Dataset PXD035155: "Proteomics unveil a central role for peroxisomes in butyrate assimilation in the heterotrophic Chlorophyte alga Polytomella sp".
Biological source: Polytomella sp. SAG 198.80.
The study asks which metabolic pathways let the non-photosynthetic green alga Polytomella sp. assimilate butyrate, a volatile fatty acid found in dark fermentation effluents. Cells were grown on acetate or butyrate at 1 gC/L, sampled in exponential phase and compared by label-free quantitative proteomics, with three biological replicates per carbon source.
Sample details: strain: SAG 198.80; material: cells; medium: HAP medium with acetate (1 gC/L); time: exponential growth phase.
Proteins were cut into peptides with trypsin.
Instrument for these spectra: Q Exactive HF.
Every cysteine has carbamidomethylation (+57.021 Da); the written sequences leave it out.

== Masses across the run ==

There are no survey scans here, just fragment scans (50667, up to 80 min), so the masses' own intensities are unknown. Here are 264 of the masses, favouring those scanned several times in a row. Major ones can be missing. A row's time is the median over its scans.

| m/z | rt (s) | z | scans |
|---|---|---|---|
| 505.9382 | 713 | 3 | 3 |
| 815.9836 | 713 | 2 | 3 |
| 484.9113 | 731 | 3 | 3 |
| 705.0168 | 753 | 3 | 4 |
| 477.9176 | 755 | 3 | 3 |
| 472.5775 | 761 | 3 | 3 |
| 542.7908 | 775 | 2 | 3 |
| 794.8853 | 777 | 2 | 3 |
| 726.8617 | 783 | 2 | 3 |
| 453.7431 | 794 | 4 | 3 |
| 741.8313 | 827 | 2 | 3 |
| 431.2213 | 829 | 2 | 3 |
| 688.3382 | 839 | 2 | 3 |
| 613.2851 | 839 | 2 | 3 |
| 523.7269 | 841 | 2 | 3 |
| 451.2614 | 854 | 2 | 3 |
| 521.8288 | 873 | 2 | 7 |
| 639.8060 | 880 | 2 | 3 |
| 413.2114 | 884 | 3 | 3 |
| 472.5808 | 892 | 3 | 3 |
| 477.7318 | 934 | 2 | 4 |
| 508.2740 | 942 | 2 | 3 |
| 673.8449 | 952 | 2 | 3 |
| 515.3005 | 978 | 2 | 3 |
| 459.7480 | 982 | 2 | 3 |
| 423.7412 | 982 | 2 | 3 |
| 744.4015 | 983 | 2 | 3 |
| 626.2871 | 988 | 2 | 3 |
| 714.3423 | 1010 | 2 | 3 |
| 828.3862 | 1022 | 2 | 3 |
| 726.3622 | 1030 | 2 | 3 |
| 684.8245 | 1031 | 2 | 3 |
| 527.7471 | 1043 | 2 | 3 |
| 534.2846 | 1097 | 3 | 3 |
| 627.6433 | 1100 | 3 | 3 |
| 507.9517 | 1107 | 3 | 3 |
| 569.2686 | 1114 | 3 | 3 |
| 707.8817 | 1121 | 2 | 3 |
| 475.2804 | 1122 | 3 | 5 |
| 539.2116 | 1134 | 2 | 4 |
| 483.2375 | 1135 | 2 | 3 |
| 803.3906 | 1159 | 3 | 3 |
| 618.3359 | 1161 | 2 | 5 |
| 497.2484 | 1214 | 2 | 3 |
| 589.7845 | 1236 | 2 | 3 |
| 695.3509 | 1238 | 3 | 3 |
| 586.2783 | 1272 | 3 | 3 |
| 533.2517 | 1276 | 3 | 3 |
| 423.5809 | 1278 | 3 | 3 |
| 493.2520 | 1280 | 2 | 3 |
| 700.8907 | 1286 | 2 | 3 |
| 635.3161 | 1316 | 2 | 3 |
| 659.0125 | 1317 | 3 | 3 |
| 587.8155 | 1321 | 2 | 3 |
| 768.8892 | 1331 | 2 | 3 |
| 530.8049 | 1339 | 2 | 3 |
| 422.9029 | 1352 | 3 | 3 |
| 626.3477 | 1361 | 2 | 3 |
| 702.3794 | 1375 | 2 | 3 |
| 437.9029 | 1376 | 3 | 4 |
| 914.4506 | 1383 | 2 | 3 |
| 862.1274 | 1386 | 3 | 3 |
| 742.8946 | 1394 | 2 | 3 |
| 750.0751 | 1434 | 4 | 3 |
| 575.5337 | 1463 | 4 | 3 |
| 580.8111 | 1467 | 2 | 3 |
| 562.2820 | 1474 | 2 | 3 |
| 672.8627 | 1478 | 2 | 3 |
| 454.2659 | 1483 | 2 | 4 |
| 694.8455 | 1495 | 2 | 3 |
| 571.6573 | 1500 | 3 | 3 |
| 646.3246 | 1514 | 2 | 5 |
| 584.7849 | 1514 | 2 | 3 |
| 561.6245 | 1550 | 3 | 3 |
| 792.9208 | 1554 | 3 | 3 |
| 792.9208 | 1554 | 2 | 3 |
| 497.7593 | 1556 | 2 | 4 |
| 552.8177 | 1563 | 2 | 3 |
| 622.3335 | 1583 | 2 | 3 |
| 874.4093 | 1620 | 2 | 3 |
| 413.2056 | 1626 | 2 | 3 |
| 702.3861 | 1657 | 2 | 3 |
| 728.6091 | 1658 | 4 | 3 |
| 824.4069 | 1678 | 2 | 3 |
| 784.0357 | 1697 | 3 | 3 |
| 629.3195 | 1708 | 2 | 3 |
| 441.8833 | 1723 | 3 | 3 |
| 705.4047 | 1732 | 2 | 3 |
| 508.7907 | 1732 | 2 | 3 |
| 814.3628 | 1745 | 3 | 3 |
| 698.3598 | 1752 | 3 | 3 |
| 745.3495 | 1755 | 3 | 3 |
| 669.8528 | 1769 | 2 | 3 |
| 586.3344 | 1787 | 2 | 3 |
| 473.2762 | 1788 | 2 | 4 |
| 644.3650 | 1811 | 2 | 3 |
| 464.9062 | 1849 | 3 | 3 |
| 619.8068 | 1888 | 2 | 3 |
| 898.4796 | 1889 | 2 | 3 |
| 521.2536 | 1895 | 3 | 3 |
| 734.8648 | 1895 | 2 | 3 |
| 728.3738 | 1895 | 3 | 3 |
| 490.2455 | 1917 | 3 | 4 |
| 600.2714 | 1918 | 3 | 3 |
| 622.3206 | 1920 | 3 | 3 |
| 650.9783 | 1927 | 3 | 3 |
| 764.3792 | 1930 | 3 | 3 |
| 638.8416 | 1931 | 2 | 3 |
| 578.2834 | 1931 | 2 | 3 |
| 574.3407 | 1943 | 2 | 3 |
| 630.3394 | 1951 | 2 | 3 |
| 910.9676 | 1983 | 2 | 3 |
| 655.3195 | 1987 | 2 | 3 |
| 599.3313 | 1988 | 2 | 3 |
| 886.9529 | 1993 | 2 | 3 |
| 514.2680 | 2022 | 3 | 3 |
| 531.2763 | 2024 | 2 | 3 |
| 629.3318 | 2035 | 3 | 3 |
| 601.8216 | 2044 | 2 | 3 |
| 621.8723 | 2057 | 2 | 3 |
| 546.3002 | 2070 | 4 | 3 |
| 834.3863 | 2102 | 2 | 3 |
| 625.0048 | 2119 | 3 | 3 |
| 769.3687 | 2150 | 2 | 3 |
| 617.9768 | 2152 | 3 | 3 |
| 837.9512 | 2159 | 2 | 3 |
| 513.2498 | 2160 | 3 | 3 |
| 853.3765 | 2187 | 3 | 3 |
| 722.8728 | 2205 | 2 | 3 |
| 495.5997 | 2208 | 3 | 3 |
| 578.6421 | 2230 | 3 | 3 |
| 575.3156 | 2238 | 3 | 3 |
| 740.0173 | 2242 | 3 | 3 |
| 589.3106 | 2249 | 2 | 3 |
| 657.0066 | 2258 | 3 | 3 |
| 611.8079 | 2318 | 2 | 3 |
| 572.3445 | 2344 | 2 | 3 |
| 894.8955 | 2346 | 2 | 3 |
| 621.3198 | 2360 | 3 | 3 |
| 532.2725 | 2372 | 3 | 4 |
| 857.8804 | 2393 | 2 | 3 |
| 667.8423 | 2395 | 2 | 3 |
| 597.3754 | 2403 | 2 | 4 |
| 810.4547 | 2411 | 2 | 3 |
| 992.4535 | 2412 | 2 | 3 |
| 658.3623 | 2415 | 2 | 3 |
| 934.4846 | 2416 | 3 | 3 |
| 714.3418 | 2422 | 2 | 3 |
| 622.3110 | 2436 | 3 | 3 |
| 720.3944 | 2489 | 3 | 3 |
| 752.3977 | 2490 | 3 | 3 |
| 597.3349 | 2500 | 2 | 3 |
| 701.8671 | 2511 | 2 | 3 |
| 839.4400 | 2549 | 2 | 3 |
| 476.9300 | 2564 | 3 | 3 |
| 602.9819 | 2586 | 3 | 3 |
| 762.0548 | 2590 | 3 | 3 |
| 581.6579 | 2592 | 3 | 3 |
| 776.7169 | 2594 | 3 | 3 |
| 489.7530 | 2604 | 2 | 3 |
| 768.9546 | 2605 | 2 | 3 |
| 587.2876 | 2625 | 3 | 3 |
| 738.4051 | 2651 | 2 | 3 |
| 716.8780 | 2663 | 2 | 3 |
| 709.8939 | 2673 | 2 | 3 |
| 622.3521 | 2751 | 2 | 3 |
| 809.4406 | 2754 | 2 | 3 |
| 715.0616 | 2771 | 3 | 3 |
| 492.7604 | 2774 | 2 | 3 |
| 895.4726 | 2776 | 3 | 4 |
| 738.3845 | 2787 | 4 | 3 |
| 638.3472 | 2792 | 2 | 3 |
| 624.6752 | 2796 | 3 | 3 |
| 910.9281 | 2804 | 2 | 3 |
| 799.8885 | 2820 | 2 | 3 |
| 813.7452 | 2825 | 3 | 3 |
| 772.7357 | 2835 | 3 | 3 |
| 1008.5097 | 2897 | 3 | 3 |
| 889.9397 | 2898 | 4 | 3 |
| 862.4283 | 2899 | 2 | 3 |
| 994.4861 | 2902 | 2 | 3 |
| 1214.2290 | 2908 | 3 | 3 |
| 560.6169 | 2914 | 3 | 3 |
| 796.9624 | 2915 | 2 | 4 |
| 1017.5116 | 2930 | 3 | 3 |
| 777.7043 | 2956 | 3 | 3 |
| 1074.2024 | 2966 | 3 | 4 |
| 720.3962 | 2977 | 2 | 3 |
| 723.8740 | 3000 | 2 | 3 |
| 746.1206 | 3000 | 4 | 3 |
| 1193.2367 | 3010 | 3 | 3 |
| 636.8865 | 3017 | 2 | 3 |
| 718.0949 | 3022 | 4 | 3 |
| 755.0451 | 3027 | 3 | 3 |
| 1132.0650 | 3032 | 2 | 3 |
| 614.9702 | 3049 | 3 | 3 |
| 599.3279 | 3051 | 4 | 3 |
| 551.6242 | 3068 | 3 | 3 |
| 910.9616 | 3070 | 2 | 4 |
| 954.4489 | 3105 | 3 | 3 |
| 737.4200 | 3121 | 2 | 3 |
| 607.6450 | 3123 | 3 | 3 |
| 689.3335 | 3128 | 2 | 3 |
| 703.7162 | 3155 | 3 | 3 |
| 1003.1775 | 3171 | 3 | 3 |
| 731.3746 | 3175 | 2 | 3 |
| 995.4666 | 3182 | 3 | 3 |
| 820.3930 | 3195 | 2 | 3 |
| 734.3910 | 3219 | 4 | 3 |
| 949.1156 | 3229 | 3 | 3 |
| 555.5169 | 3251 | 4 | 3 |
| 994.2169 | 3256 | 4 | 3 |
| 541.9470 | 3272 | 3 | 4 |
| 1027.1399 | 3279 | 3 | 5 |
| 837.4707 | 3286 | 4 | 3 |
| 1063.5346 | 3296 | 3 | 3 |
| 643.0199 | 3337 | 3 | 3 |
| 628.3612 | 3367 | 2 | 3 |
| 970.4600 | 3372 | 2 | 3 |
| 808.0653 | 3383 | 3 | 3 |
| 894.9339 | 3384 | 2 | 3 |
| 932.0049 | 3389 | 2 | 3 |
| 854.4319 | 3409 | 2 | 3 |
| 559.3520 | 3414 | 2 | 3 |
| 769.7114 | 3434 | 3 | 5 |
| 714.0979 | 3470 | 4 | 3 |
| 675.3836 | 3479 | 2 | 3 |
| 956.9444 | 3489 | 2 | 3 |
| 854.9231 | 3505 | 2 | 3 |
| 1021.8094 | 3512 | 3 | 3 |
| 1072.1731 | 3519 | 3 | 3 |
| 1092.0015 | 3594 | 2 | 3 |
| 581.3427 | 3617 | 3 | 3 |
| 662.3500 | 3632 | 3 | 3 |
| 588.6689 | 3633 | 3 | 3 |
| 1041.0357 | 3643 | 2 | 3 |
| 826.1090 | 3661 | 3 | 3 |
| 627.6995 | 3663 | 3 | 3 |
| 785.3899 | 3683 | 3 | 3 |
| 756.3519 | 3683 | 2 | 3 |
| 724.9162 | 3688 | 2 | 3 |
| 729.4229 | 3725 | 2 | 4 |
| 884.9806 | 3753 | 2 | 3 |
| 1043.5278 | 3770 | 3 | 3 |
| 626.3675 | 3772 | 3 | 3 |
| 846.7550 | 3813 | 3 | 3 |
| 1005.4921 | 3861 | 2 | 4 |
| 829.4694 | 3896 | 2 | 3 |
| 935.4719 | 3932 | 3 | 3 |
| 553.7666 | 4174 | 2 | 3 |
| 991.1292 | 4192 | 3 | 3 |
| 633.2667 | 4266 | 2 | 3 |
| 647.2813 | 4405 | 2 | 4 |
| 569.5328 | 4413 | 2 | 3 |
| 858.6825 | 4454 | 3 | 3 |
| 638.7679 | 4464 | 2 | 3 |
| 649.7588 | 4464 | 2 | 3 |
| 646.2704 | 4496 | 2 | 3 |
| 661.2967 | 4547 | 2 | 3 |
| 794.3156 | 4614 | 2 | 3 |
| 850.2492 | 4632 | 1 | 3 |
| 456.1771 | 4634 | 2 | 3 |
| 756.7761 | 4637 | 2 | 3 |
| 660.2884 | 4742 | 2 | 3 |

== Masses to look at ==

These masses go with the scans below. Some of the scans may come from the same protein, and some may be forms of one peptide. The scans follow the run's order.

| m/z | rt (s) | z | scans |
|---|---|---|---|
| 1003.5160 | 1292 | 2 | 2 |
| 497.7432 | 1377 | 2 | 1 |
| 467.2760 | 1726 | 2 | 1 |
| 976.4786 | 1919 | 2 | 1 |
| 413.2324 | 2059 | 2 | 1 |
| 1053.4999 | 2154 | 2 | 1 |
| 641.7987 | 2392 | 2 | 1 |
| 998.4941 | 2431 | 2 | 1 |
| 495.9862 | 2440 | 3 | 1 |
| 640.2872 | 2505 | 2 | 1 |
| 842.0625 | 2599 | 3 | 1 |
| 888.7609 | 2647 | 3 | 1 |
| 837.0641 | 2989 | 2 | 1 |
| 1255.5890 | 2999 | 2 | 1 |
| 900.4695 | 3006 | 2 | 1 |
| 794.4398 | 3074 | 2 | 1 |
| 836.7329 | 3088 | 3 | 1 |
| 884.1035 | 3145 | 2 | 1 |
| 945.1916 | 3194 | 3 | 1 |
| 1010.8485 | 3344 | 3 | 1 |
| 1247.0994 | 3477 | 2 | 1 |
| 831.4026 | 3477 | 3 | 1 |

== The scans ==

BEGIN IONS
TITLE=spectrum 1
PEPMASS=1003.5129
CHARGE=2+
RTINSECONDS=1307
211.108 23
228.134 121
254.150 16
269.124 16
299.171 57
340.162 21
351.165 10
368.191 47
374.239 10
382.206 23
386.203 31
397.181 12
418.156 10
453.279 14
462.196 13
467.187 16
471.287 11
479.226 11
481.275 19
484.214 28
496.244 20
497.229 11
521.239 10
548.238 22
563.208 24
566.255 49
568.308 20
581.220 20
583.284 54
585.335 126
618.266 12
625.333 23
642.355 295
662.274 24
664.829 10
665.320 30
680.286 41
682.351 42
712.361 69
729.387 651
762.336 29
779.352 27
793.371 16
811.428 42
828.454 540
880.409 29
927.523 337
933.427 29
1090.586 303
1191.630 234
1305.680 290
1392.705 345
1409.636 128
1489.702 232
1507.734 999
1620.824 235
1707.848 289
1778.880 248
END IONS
Annotation:
y14	1507.73
y7	729.39
y8	828.45
y13	1392.71
y9	927.52
y10	1090.59
y6	642.36
y12	1305.68
y16	1707.85
y17	1778.88
y15	1620.82
y11	1191.63
y5	585.34
b2	228.13
y7-NH3	712.36
b3	299.17
b4-H2O	368.19
y8-NH3	811.43
b4	386.20
y6-NH3	625.33
b2-NH3	211.11
PNQ internal	340.16
y5-NH3	568.31
b5-H2O	481.28
GPN internal	269.12
GPNQ internal	397.18
y3	374.24
N(+0.98)SNT internal	418.16
Assignment: VQASLN(+0.98)SNTYVVSGPNQVK, 98%
Source protein: Nascent polypeptide-associated complex subunit beta (PPAR00522_LOCUS12989, A0A6U0WIK2, Polytomella parva)

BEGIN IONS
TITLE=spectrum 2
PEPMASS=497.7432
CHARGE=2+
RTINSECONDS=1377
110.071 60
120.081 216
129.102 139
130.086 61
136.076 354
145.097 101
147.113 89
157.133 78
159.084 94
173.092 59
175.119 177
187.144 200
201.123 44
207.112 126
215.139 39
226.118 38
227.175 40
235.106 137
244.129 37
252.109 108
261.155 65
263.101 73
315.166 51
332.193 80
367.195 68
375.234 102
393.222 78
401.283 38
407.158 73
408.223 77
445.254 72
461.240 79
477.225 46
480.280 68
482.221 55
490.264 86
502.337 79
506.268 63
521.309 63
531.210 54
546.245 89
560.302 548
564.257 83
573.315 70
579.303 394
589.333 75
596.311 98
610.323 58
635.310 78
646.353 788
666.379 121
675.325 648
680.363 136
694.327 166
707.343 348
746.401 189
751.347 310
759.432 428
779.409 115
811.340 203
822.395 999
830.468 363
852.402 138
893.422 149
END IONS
Annotation:
y4	579.30
y6	751.35
imm. F	120.08
y1	175.12
y5	694.33
y7	852.40
y3	393.22
b3-H2O	226.12
b3	244.13
Assignment: AATGDWAFR, 99%
Source protein: Hikeshi-like C-terminal domain-containing protein (PPAR00522_LOCUS1639, A0A7S0UKF1, Polytomella parva)

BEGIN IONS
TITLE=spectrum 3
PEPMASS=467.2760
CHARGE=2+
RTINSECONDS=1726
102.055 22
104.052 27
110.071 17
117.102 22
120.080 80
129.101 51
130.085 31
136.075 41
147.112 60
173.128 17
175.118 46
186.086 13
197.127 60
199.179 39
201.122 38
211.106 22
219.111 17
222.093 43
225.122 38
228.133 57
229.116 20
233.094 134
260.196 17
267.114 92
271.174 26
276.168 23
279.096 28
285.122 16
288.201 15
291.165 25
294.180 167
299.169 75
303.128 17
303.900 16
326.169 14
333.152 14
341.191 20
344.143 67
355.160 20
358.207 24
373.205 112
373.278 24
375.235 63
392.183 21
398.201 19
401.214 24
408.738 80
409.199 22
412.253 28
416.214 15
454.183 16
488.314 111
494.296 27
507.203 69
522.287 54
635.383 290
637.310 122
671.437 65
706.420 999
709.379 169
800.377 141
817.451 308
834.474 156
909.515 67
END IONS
Annotation:
y6	706.42
y7-NH3	817.45
y5	635.38
y7	834.47
y4	488.31
imm. F	120.08
y7-H2O++	408.74
b3	299.17
y3	375.24
b2	228.13
y1	175.12
LS internal	201.12
a3	271.17
y3-NH3	358.21
b2-NH3	211.11
AF internal	219.11
LS-CO internal	173.13
y2	288.20
Assignment: VQAFLSIR, 99%
Source protein: Nucleolar complex protein 2 homolog (PPAR00522_LOCUS11839, A0A7S0YEI8, Polytomella parva)

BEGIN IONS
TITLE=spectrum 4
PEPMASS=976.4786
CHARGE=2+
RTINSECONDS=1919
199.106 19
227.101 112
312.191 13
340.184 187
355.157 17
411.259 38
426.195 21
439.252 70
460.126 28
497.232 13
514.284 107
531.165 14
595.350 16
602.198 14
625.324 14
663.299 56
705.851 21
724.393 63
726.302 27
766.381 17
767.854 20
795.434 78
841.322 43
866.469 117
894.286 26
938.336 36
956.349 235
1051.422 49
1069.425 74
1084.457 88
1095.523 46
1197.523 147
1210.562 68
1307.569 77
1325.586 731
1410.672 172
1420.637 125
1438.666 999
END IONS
Annotation:
b15	1438.67
b14	1325.59
IPE internal	340.18
a15	1410.67
b15-H2O	1420.64
b9	866.47
PE internal	227.10
y5	514.28
b8	795.43
b14-H2O	1307.57
PELV internal	439.25
b13	1210.56
b7	724.39
b14++	663.30
b12	1095.52
PQEA internal	426.20
PE-CO internal	199.11
PQE internal	355.16
b6	595.35
PQEAA internal	497.23
Assignment: AGIKPQEAAGGDDDIPELVG, 90%
Source protein: Nascent polypeptide-associated complex subunit beta (PPAR00522_LOCUS12989, A0A6U0WIK2, Polytomella parva)

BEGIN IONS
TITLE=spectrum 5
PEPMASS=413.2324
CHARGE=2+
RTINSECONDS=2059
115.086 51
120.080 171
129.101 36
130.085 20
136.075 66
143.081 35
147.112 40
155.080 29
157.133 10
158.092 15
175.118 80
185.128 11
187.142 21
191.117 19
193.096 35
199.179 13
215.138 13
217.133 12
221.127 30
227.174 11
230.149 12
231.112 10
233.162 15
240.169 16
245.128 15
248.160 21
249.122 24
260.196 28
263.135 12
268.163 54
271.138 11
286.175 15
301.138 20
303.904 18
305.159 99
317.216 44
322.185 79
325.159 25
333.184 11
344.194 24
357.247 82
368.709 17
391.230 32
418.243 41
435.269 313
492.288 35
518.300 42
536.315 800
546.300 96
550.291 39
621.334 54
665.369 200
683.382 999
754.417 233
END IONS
Annotation:
y5	683.38
y4	536.32
y3	435.27
y6	754.42
y5-H2O	665.37
imm. F	120.08
y2-NH3	305.16
y1	175.12
y2	322.19
a2	115.09
y4-H2O	518.30
y3-NH3	418.24
b2	143.08
FT-CO internal	221.13
FT internal	249.12
TL-CO internal	187.14
y6-H2O++	368.71
y1-NH3	158.09
TL internal	215.14
FT-H2O internal	231.11
Assignment: AAFTLFR, 99%
Source protein: Aminoglycoside phosphotransferase domain-containing protein (PPAR00522_LOCUS1400, A0A7S0Y9Z9, Polytomella parva)

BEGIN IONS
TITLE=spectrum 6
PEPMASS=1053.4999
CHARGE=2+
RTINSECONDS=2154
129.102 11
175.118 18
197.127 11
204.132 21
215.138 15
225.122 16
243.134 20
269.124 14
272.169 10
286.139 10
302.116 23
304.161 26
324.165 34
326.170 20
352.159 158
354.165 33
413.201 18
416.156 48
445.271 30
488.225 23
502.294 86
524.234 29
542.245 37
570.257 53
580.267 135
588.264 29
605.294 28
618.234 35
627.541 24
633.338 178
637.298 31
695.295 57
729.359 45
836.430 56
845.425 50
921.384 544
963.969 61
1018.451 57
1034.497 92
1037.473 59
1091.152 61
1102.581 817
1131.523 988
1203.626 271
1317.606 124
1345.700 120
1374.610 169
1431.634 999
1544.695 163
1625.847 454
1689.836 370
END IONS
Annotation:
y13	1431.63
y9	1131.52
y7	921.38
y12	1374.61
y14	1544.70
y4	580.27
y11	1317.61
y8	1034.50
y5	695.30
b5-H2O	542.25
PEDFE internal	618.23
b3-H2O	354.17
y2	304.16
b2	243.13
y1	175.12
b2-H2O	225.12
a2	215.14
Assignment: ELESTLGGGEPLPEDFEER as its M+2 isotope, 99%
Source protein: Aminoglycoside phosphotransferase domain-containing protein (PPAR00522_LOCUS1400, A0A7S0Y9Z9, Polytomella parva)

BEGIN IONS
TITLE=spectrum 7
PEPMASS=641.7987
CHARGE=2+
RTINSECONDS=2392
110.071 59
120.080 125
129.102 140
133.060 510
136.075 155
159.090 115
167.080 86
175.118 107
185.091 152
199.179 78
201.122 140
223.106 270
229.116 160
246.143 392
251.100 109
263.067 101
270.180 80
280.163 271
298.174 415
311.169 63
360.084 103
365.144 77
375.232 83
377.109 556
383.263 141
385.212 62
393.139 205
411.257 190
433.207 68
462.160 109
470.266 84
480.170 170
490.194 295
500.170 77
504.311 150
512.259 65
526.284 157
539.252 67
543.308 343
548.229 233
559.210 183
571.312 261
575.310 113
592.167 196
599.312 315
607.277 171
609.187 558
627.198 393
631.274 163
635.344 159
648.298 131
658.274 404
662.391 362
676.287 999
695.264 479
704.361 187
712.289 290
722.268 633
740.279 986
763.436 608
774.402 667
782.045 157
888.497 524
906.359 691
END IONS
Annotation:
b6-CH4SO	676.29
b6	740.28
b8-H2O	906.36
b6-H2O	722.27
b5-H2O	609.19
NDM(+15.99) internal	377.11
y1	133.06
LPS internal	298.17
b5	627.20
y2	246.14
y5	543.31
NDM(+15.99)L internal	490.19
a6	712.29
LPS-H2O internal	280.16
a2	223.11
YND internal	393.14
LPSI internal	411.26
b4	480.17
y2-NH3	229.12
y5-NH3	526.28
imm. Y	136.08
b4-H2O	462.16
b2	251.10
b3	365.14
Assignment: SYNDM(+15.99)LPSILN, 99%
Source protein: Nascent polypeptide-associated complex subunit beta (PPAR00522_LOCUS12989, A0A6U0WIK2, Polytomella parva)

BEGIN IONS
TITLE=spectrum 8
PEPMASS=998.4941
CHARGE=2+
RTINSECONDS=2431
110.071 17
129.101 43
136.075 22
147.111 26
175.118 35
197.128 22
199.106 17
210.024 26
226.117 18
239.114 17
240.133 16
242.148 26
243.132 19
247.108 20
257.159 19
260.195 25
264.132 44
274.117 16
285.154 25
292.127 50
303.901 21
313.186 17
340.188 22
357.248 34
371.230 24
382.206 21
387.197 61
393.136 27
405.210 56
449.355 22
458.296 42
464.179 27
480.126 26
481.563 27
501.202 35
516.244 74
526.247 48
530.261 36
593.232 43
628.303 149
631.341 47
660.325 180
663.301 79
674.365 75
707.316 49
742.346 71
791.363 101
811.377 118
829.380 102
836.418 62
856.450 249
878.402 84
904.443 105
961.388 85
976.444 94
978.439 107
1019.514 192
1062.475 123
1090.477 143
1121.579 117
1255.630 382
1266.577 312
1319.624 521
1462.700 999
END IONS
Annotation:
y13	1462.70
y11	1266.58
y6	674.37
b4-H2O	516.24
b3-H2O	387.20
b3	405.21
b2	292.13
a2	264.13
y1-H2O	129.10
y4	458.30
y3	357.25
y1	147.11
y2	260.20
imm. Y	136.08
b2-H2O	274.12
Assignment: QYLEPVGFECVSETPLK, 99%
Source protein: Thiopurine S-methyltransferase (PPAR00522_LOCUS8083, A0A6U0VE35, Polytomella parva)

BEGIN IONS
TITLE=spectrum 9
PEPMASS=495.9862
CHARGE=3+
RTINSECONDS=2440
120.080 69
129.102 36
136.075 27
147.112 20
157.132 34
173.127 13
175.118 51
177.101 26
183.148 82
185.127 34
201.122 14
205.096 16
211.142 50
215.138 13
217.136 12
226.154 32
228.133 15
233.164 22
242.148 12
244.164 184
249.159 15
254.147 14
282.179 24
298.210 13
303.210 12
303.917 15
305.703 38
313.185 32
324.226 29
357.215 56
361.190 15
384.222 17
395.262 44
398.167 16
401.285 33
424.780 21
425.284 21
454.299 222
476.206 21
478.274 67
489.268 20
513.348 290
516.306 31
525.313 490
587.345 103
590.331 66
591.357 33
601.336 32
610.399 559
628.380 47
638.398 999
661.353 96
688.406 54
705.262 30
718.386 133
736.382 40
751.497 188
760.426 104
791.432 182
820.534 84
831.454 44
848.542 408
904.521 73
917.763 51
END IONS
Annotation:
b6	638.40
a6	610.40
b5	525.31
b8	848.54
y4	454.30
y7	751.50
y2	244.16
a8	820.53
IP-CO internal	183.15
b3	357.22
IP internal	211.14
AIPL internal	395.26
y1-H2O	129.10
AI internal	185.13
AI-CO internal	157.13
y2-H2O	226.15
IPL internal	324.23
PAI internal	282.18
y8++ iso1	425.28
y8++	424.78
y1	147.11
b2	201.12
a2	173.13
LLA internal	298.21
Assignment: SLRPAIPLLAPLPK, 99%
Source protein: Nucleolar complex protein 2 homolog (PPAR00522_LOCUS11839, A0A7S0YEI8, Polytomella parva)

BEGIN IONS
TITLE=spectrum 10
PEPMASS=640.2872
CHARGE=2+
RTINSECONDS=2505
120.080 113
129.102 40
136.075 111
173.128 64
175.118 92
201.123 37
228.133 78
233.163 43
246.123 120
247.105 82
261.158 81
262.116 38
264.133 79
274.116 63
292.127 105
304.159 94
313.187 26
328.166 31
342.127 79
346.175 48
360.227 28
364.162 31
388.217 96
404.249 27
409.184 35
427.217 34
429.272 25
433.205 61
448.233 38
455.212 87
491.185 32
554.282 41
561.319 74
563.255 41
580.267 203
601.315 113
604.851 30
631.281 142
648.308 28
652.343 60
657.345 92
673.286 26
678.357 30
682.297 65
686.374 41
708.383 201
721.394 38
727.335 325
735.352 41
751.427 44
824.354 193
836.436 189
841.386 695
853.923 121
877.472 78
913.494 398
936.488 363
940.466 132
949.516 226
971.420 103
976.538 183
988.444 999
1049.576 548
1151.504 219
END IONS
Annotation: none
Assignment: unknown

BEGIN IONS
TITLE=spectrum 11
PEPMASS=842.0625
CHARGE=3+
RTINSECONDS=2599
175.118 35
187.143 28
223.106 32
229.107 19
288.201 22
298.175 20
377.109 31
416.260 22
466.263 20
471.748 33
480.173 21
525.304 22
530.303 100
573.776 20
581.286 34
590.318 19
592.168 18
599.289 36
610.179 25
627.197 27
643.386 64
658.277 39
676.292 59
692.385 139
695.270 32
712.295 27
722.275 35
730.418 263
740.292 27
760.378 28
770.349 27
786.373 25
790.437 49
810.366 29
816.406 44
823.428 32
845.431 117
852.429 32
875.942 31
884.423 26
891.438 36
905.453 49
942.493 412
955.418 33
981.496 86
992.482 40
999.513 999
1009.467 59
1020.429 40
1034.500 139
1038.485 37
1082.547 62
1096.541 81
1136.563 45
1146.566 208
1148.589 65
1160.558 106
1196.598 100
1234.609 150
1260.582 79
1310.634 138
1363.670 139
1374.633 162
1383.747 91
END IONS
Against scan 7, the neutral mass is about 1241.58 Da heavier. Shared peaks include scan 7's b4, b5 and b6. Shifted by that mass: that scan's y1 to 1374.63 (y12 here).
Annotation:
y9	999.51
y8	942.49
y6	730.42
y10	1146.57
y12	1374.63
y12-CH4SO	1310.63
y7	845.43
y11-CH4SO	1196.60
y4	530.30
y9-H2O	981.50
y11	1260.58
y5	643.39
y10-CH4SO	1082.55
b6-CH4SO	676.29
b9-NH3	1020.43
b6-H2O	722.28
y1	175.12
y8++	471.75
a2	223.11
NDM(+15.99) internal	377.11
a6	712.30
b5	627.20
b6	740.29
y16-NH3++	884.42
b5-NH3	610.18
y3	416.26
y2	288.20
b4	480.17
LPS internal	298.18
y10++	573.78
Assignment: SYNDM(+15.99)LPSILNNM(+15.99)GPDSLNQLR, 99%
Source protein: Nascent polypeptide-associated complex subunit beta (PPAR00522_LOCUS12989, A0A6U0WIK2, Polytomella parva)

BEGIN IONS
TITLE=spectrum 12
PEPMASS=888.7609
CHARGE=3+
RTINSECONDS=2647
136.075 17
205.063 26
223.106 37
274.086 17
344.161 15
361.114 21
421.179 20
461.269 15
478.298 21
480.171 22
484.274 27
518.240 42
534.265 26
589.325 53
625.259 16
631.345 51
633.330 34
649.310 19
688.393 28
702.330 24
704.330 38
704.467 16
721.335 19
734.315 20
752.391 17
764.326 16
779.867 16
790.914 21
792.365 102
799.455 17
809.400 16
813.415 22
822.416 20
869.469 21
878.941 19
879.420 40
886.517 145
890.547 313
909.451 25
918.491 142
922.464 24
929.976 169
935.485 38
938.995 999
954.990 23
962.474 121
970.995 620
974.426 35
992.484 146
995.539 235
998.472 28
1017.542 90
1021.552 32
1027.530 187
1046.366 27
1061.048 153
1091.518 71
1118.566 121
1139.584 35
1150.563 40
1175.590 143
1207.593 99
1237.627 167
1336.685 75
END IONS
Annotation:
y17-CH4SO++	939.00
y17++	971.00
y18-CH4SO++	995.54
y18++	1027.53
y7	886.52
y21-CH4SO++	1175.59
y20-CH4SO++	1118.57
y17-NH3++	962.47
y21++	1207.59
y20++	1150.56
a2	223.11
y16++	922.46
y14-H2O++	813.42
b4	480.17
NDM internal	361.11
y14++	822.42
y15++	878.94
imm. Y	136.08
Assignment: SYNDMLPSILNNM(+15.99)GPDSLNQLRR, 90%
Source protein: Nascent polypeptide-associated complex subunit beta (PPAR00522_LOCUS12989, A0A6U0WIK2, Polytomella parva)

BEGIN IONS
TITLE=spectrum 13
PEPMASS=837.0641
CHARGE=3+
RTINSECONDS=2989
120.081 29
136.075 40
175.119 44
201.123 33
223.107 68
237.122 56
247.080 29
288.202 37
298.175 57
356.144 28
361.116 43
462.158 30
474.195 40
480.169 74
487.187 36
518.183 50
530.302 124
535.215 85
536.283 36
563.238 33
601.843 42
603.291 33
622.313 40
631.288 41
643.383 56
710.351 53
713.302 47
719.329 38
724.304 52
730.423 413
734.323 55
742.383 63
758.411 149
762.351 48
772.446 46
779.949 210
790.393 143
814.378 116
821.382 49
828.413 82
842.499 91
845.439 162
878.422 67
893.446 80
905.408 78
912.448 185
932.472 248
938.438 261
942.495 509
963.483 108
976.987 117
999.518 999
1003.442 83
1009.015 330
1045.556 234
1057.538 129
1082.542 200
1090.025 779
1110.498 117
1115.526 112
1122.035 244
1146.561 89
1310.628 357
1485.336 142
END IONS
Annotation:
y9	999.52
y8	942.50
y6	730.42
y7	845.44
y4	530.30
y10	1146.56
b9-H2O	1003.44
y7-NH3	828.41
y16++	893.45
b4	480.17
a2	223.11
LPS internal	298.18
y5	643.38
b6	724.30
y1	175.12
NDM internal	361.12
y11++	631.29
imm. Y	136.08
y2	288.20
b4-H2O	462.16
Assignment: SYNDMLPSILNN(+0.98)M(+15.99)GPDSLNQLR, 45%; SYNDMLPSILN(+0.98)NM(+15.99)GPDSLNQLR, 25%; SYNDMLPSILNNM(+15.99)GPDSLNQLR as its M+1 isotope, 20%
Source protein: Nascent polypeptide-associated complex subunit beta (PPAR00522_LOCUS12989, A0A6U0WIK2, Polytomella parva)

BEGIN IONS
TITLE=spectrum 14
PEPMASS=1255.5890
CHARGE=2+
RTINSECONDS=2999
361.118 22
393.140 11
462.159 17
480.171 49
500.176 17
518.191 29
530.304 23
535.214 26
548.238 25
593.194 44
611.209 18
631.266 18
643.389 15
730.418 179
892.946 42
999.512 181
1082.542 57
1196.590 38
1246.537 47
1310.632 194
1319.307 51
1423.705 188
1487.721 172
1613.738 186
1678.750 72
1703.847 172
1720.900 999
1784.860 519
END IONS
Annotation:
y16-CH4SO	1720.90
y12-CH4SO	1310.63
y9	999.51
y6	730.42
y13	1487.72
b4	480.17
b5-H2O	593.19
y16++	892.95
y11-CH4SO	1196.59
y4	530.30
NDM internal	361.12
b5	611.21
b4-H2O	462.16
y5	643.39
YND internal	393.14
Assignment: SYNDMLPSILNNM(+15.99)GPDSLNQLR as its M+2 isotope, 90%
Source protein: Nascent polypeptide-associated complex subunit beta (PPAR00522_LOCUS12989, A0A6U0WIK2, Polytomella parva)

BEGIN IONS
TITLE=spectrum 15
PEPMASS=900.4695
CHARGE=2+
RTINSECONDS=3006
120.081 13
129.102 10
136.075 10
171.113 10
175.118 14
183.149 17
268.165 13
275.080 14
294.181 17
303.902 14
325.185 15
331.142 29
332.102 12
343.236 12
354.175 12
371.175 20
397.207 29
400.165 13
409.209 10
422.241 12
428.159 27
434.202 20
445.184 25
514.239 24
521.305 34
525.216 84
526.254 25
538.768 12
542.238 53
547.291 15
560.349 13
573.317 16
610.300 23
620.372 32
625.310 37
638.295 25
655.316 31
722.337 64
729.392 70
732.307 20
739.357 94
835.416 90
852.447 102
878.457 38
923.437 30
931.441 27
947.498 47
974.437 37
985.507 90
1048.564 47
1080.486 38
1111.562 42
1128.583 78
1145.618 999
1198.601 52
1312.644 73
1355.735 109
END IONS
Annotation:
y10	1145.62
y12	1355.74
y15-NH3++	835.42
b5-NH3	525.22
y10-NH3	1128.58
b5	542.24
y9	1048.56
y7	878.46
y4	521.31
y5	620.37
b6	655.32
b3	331.14
PGIE internal	397.21
b4-NH3	428.16
b4	445.18
b6-NH3	638.30
a5	514.24
y2	294.18
y10++	573.32
NPI internal	325.19
CN internal	275.08
imm. F	120.08
IPG internal	268.17
GCN internal	332.10
NPIP internal	422.24
y1-H2O	129.10
b2	171.11
Assignment: LGCNPIPGIEEVNIFK, 99%
Source protein: Nascent polypeptide-associated complex subunit beta (PPAR00522_LOCUS12989, A0A6U0WIK2, Polytomella parva)

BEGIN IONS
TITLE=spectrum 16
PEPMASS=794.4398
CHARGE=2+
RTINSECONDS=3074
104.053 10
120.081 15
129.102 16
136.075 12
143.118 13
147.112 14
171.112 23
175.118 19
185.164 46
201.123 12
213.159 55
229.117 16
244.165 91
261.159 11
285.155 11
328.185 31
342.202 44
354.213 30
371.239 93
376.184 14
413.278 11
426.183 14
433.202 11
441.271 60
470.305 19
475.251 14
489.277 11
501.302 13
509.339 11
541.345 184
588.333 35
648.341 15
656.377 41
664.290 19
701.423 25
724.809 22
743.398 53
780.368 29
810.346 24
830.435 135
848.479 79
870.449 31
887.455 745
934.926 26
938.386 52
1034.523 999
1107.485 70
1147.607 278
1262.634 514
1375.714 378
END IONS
Annotation:
y10	1034.52
y9	887.46
y12	1262.63
y13	1375.71
y11	1147.61
y5	541.35
y8	830.44
y3	371.24
b4	441.27
b2	213.16
y7	743.40
a2	185.16
LDL internal	342.20
y6	656.38
VLD internal	328.19
y3-NH3	354.21
b6	701.42
AV internal	171.11
y1	175.12
y4	470.31
LD internal	229.12
imm. F	120.08
DLF internal	376.18
AV-CO internal	143.12
LD-CO internal	201.12
LF internal	261.16
a4	413.28
Assignment: LVLDLFGSSDAVPVR, 99%
Source protein: Nucleolar complex protein 2 homolog (PPAR00522_LOCUS11839, A0A7S0YEI8, Polytomella parva)

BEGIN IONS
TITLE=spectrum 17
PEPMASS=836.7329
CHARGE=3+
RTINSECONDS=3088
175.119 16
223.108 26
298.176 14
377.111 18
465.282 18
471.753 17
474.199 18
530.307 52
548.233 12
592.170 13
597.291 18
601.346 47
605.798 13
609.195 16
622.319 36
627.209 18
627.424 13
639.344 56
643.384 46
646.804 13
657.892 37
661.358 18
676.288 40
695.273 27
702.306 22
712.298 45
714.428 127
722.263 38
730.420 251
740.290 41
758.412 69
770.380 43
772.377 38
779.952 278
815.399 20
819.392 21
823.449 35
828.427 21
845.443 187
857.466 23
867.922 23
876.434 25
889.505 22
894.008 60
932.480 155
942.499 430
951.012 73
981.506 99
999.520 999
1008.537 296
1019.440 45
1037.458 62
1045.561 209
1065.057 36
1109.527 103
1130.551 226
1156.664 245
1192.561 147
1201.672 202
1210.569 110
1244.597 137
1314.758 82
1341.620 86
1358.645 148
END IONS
Compared with scan 11, the neutral mass is about 15.99 Da lighter. Recurring here: scan 11's y1, y4, y5, y6, y7, y8, y8++ and y9. Shifted by that mass: scan 11's y11 to 1244.60, y12 to 1358.65.
Annotation:
y9	999.52
y8	942.50
y6	730.42
y10	1130.55
y7	845.44
y12	1358.65
y11	1244.60
y9-H2O	981.51
y12-NH3	1341.62
b9	1037.46
PSILNN internal	639.34
y4	530.31
y5	643.38
b9-H2O	1019.44
a6	712.30
b6	740.29
b6-CH4SO	676.29
a2	223.11
y16-NH3++	876.43
parent-CH4SO+++	815.40
b5	627.21
NDM(+15.99) internal	377.11
y8++	471.75
b5-H2O	609.20
y1	175.12
LPS internal	298.18
Assignment: SYNDM(+15.99)LPSILNNMGPDSLNQLR, 99%
Source protein: Nascent polypeptide-associated complex subunit beta (PPAR00522_LOCUS12989, A0A6U0WIK2, Polytomella parva)

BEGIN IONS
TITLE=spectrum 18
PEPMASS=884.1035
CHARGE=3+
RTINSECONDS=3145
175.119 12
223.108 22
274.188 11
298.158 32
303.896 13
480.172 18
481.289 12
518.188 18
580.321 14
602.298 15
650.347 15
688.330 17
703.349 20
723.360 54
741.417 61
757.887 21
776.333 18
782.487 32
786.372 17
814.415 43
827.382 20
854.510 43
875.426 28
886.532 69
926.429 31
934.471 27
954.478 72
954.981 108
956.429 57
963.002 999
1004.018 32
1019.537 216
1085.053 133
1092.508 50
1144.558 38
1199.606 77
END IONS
Annotation:
y17++	963.00
y18++	1019.54
y19++	1085.05
y17-NH3++ iso1	954.98
y21++	1199.61
y17-NH3++	954.48
y7	886.53
y14++	814.42
a2	223.11
y13++	757.89
b4	480.17
y1	175.12
Assignment: SYNDMLPSILNNMGPDSLNQLRR as its M+2 isotope, 90%
Source protein: Nascent polypeptide-associated complex subunit beta (PPAR00522_LOCUS12989, A0A6U0WIK2, Polytomella parva)

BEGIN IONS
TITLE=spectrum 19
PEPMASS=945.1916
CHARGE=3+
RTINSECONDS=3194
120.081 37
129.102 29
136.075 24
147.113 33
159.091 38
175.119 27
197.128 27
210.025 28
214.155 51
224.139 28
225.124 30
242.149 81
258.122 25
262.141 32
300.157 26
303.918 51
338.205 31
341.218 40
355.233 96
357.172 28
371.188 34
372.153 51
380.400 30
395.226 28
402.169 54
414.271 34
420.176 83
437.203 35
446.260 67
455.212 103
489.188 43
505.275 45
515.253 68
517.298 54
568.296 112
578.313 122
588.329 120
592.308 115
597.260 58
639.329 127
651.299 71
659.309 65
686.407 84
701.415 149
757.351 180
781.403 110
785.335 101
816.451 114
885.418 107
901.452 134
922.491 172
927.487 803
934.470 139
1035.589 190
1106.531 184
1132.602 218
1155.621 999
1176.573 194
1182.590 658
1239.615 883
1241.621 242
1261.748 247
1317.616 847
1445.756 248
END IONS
Annotation:
y11	1155.62
b11	1261.75
b9	1035.59
y7	701.42
PEIDIA internal	639.33
y11++	578.31
y6	588.33
y8	816.45
PEIDI internal	568.30
PEID internal	455.21
b3	355.23
b12-H2O++	686.41
b2	242.15
y4	446.26
y5	517.30
a2	214.16
y1	147.11
y2	262.14
b3-NH3	338.21
b2-NH3	225.12
y1-H2O	129.10
b2-H2O	224.14
LAD internal	300.16
Assignment: QLLLADRPQLLQSTTPEIDIAAALDK, 90%
Source protein: Nucleolar complex protein 2 homolog (PPAR00522_LOCUS11839, A0A7S0YEI8, Polytomella parva)

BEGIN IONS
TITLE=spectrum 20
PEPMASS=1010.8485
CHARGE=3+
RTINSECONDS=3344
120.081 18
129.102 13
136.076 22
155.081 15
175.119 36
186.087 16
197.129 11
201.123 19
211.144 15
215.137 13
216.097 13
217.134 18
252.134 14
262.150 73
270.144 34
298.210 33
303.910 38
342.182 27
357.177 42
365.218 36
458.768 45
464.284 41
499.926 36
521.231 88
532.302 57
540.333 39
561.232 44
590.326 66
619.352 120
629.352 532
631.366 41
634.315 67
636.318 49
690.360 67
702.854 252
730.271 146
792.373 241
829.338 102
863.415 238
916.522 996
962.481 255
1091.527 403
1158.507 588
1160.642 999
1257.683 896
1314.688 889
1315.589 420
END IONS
Annotation:
y10	1160.64
y8	916.52
y11	1257.68
y11++	629.35
y5	619.35
y9++	532.30
y8++	458.77
b5	540.33
y1	175.12
TPA internal	270.14
b3	298.21
PPF internal	342.18
imm. Y	136.08
VT internal	201.12
imm. F	120.08
NA internal	186.09
GP internal	155.08
GPP internal	252.13
PV internal	197.13
Assignment: LLALEYPM(+15.99)DPSADVNAGPPFPVTPALYR, 90%
Source protein: Thiopurine S-methyltransferase (PPAR00522_LOCUS8083, A0A6U0VE35, Polytomella parva)

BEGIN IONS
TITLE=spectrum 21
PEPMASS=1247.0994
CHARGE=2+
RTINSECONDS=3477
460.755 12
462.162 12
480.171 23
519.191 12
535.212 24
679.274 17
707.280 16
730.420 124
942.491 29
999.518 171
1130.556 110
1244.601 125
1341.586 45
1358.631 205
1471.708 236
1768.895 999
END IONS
Annotation:
y16	1768.90
y13	1471.71
y12	1358.63
y9	999.52
y11	1244.60
y6	730.42
y10	1130.56
y8	942.49
b4	480.17
b4-H2O	462.16
Assignment: SYNDMLPSILNNMGPDSLNQLR as its M+1 isotope, 90%
Source protein: Nascent polypeptide-associated complex subunit beta (PPAR00522_LOCUS12989, A0A6U0WIK2, Polytomella parva)

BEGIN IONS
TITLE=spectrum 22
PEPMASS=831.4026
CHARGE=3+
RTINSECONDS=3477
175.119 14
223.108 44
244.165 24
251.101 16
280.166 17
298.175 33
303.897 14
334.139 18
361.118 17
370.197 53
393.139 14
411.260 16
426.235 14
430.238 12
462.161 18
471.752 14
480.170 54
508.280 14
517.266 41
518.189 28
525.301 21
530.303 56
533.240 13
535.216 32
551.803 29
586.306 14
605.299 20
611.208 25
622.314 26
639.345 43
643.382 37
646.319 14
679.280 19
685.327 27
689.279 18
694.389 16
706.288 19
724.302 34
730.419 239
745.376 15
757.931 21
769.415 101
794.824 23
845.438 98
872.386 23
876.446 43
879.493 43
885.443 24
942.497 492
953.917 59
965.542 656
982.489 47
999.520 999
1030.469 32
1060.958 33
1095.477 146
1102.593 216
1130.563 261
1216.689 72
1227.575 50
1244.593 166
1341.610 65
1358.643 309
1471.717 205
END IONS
Against scan 17, the neutral mass is about 15.99 Da lighter. Recurring here: scan 17's y6, y7, y8, y8++, y9, y10, y11 and y12. Shifted by that mass: that scan's b5 to 611.21, b6 to 724.30.
Annotation:
y9	999.52
y8	942.50
y12	1358.64
y10	1130.56
y6	730.42
y13	1471.72
y11	1244.59
y7	845.44
y12-NH3	1341.61
y4	530.30
b4	480.17
y11-NH3	1227.58
y9-NH3	982.49
a2	223.11
y16-NH3++	876.45
PSILNN internal	639.35
y5	643.38
b6	724.30
LPS internal	298.18
b5	611.21
PSILN internal	525.30
b6-H2O	706.29
b4-H2O	462.16
LPS-H2O internal	280.17
NDM internal	361.12
LPSI internal	411.26
b2	251.10
y8++	471.75
YND internal	393.14
y1	175.12
Assignment: SYNDMLPSILNNMGPDSLNQLR, 99%
Source protein: Nascent polypeptide-associated complex subunit beta (PPAR00522_LOCUS12989, A0A6U0WIK2, Polytomella parva)

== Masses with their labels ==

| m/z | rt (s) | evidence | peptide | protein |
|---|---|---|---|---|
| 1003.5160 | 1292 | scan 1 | VQASLN(+0.98)SNTYVVSGPNQVK | Nascent polypeptide-associated complex subunit beta (A0A6U0WIK2) |
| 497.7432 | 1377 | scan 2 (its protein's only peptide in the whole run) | AATGDWAFR | Hikeshi-like C-terminal domain-containing protein (A0A7S0UKF1) (rests on one peptide) |
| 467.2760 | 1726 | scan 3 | VQAFLSIR | Nucleolar complex protein 2 homolog (A0A7S0YEI8) |
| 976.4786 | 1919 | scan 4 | AGIKPQEAAGGDDDIPELVG | Nascent polypeptide-associated complex subunit beta (A0A6U0WIK2) |
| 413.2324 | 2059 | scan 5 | AAFTLFR | Aminoglycoside phosphotransferase domain-containing protein (A0A7S0Y9Z9) |
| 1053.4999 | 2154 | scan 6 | ELESTLGGGEPLPEDFEER as its M+2 isotope | Aminoglycoside phosphotransferase domain-containing protein (A0A7S0Y9Z9) |
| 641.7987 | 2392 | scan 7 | SYNDM(+15.99)LPSILN | Nascent polypeptide-associated complex subunit beta (A0A6U0WIK2) |
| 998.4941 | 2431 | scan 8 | QYLEPVGFECVSETPLK | Thiopurine S-methyltransferase (A0A6U0VE35) |
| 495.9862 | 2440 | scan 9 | SLRPAIPLLAPLPK | Nucleolar complex protein 2 homolog (A0A7S0YEI8) |
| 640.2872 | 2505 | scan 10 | unlabelled | - |
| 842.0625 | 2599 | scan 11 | SYNDM(+15.99)LPSILNNM(+15.99)GPDSLNQLR | Nascent polypeptide-associated complex subunit beta (A0A6U0WIK2) |
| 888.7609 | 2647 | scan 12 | SYNDMLPSILNNM(+15.99)GPDSLNQLRR | Nascent polypeptide-associated complex subunit beta (A0A6U0WIK2) |
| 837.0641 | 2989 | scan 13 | SYNDMLPSILNN(+0.98)M(+15.99)GPDSLNQLR (uncertain) | Nascent polypeptide-associated complex subunit beta (A0A6U0WIK2) |
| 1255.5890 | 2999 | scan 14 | SYNDMLPSILNNM(+15.99)GPDSLNQLR as its M+2 isotope | Nascent polypeptide-associated complex subunit beta (A0A6U0WIK2) |
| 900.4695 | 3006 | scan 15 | LGCNPIPGIEEVNIFK | Nascent polypeptide-associated complex subunit beta (A0A6U0WIK2) |
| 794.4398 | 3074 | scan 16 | LVLDLFGSSDAVPVR | Nucleolar complex protein 2 homolog (A0A7S0YEI8) |
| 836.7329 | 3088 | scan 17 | SYNDM(+15.99)LPSILNNMGPDSLNQLR | Nascent polypeptide-associated complex subunit beta (A0A6U0WIK2) |
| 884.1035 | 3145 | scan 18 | SYNDMLPSILNNMGPDSLNQLRR as its M+2 isotope | Nascent polypeptide-associated complex subunit beta (A0A6U0WIK2) |
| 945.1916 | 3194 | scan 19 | QLLLADRPQLLQSTTPEIDIAAALDK | Nucleolar complex protein 2 homolog (A0A7S0YEI8) |
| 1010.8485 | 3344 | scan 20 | LLALEYPM(+15.99)DPSADVNAGPPFPVTPALYR | Thiopurine S-methyltransferase (A0A6U0VE35) |
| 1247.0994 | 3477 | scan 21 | SYNDMLPSILNNMGPDSLNQLR as its M+1 isotope | Nascent polypeptide-associated complex subunit beta (A0A6U0WIK2) |
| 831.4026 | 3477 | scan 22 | SYNDMLPSILNNMGPDSLNQLR | Nascent polypeptide-associated complex subunit beta (A0A6U0WIK2) |

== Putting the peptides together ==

- Scans 1, 4, 7, 11, 12, 13, 14, 15, 17, 18, 21 and 22: 6 peptides of Nascent polypeptide-associated complex subunit beta (PPAR00522_LOCUS12989, A0A6U0WIK2, Polytomella parva). These scans cover residues 46-61, 73-114 and 122-141 of its 150 residues.
- Scans 3, 9, 16 and 19: 4 peptides of Nucleolar complex protein 2 homolog (PPAR00522_LOCUS11839, A0A7S0YEI8, Polytomella parva). These scans cover residues 94-119, 156-169 and 177-199 of its 522 residues.
- Scans 5 and 6: 2 peptides of Aminoglycoside phosphotransferase domain-containing protein (PPAR00522_LOCUS1400, A0A7S0Y9Z9, Polytomella parva). These scans cover residues 146-164 and 209-215 of its 267 residues.
- Scans 8 and 20: 2 peptides of Thiopurine S-methyltransferase (PPAR00522_LOCUS8083, A0A6U0VE35, Polytomella parva). These scans cover residues 215-259 of its 279 residues.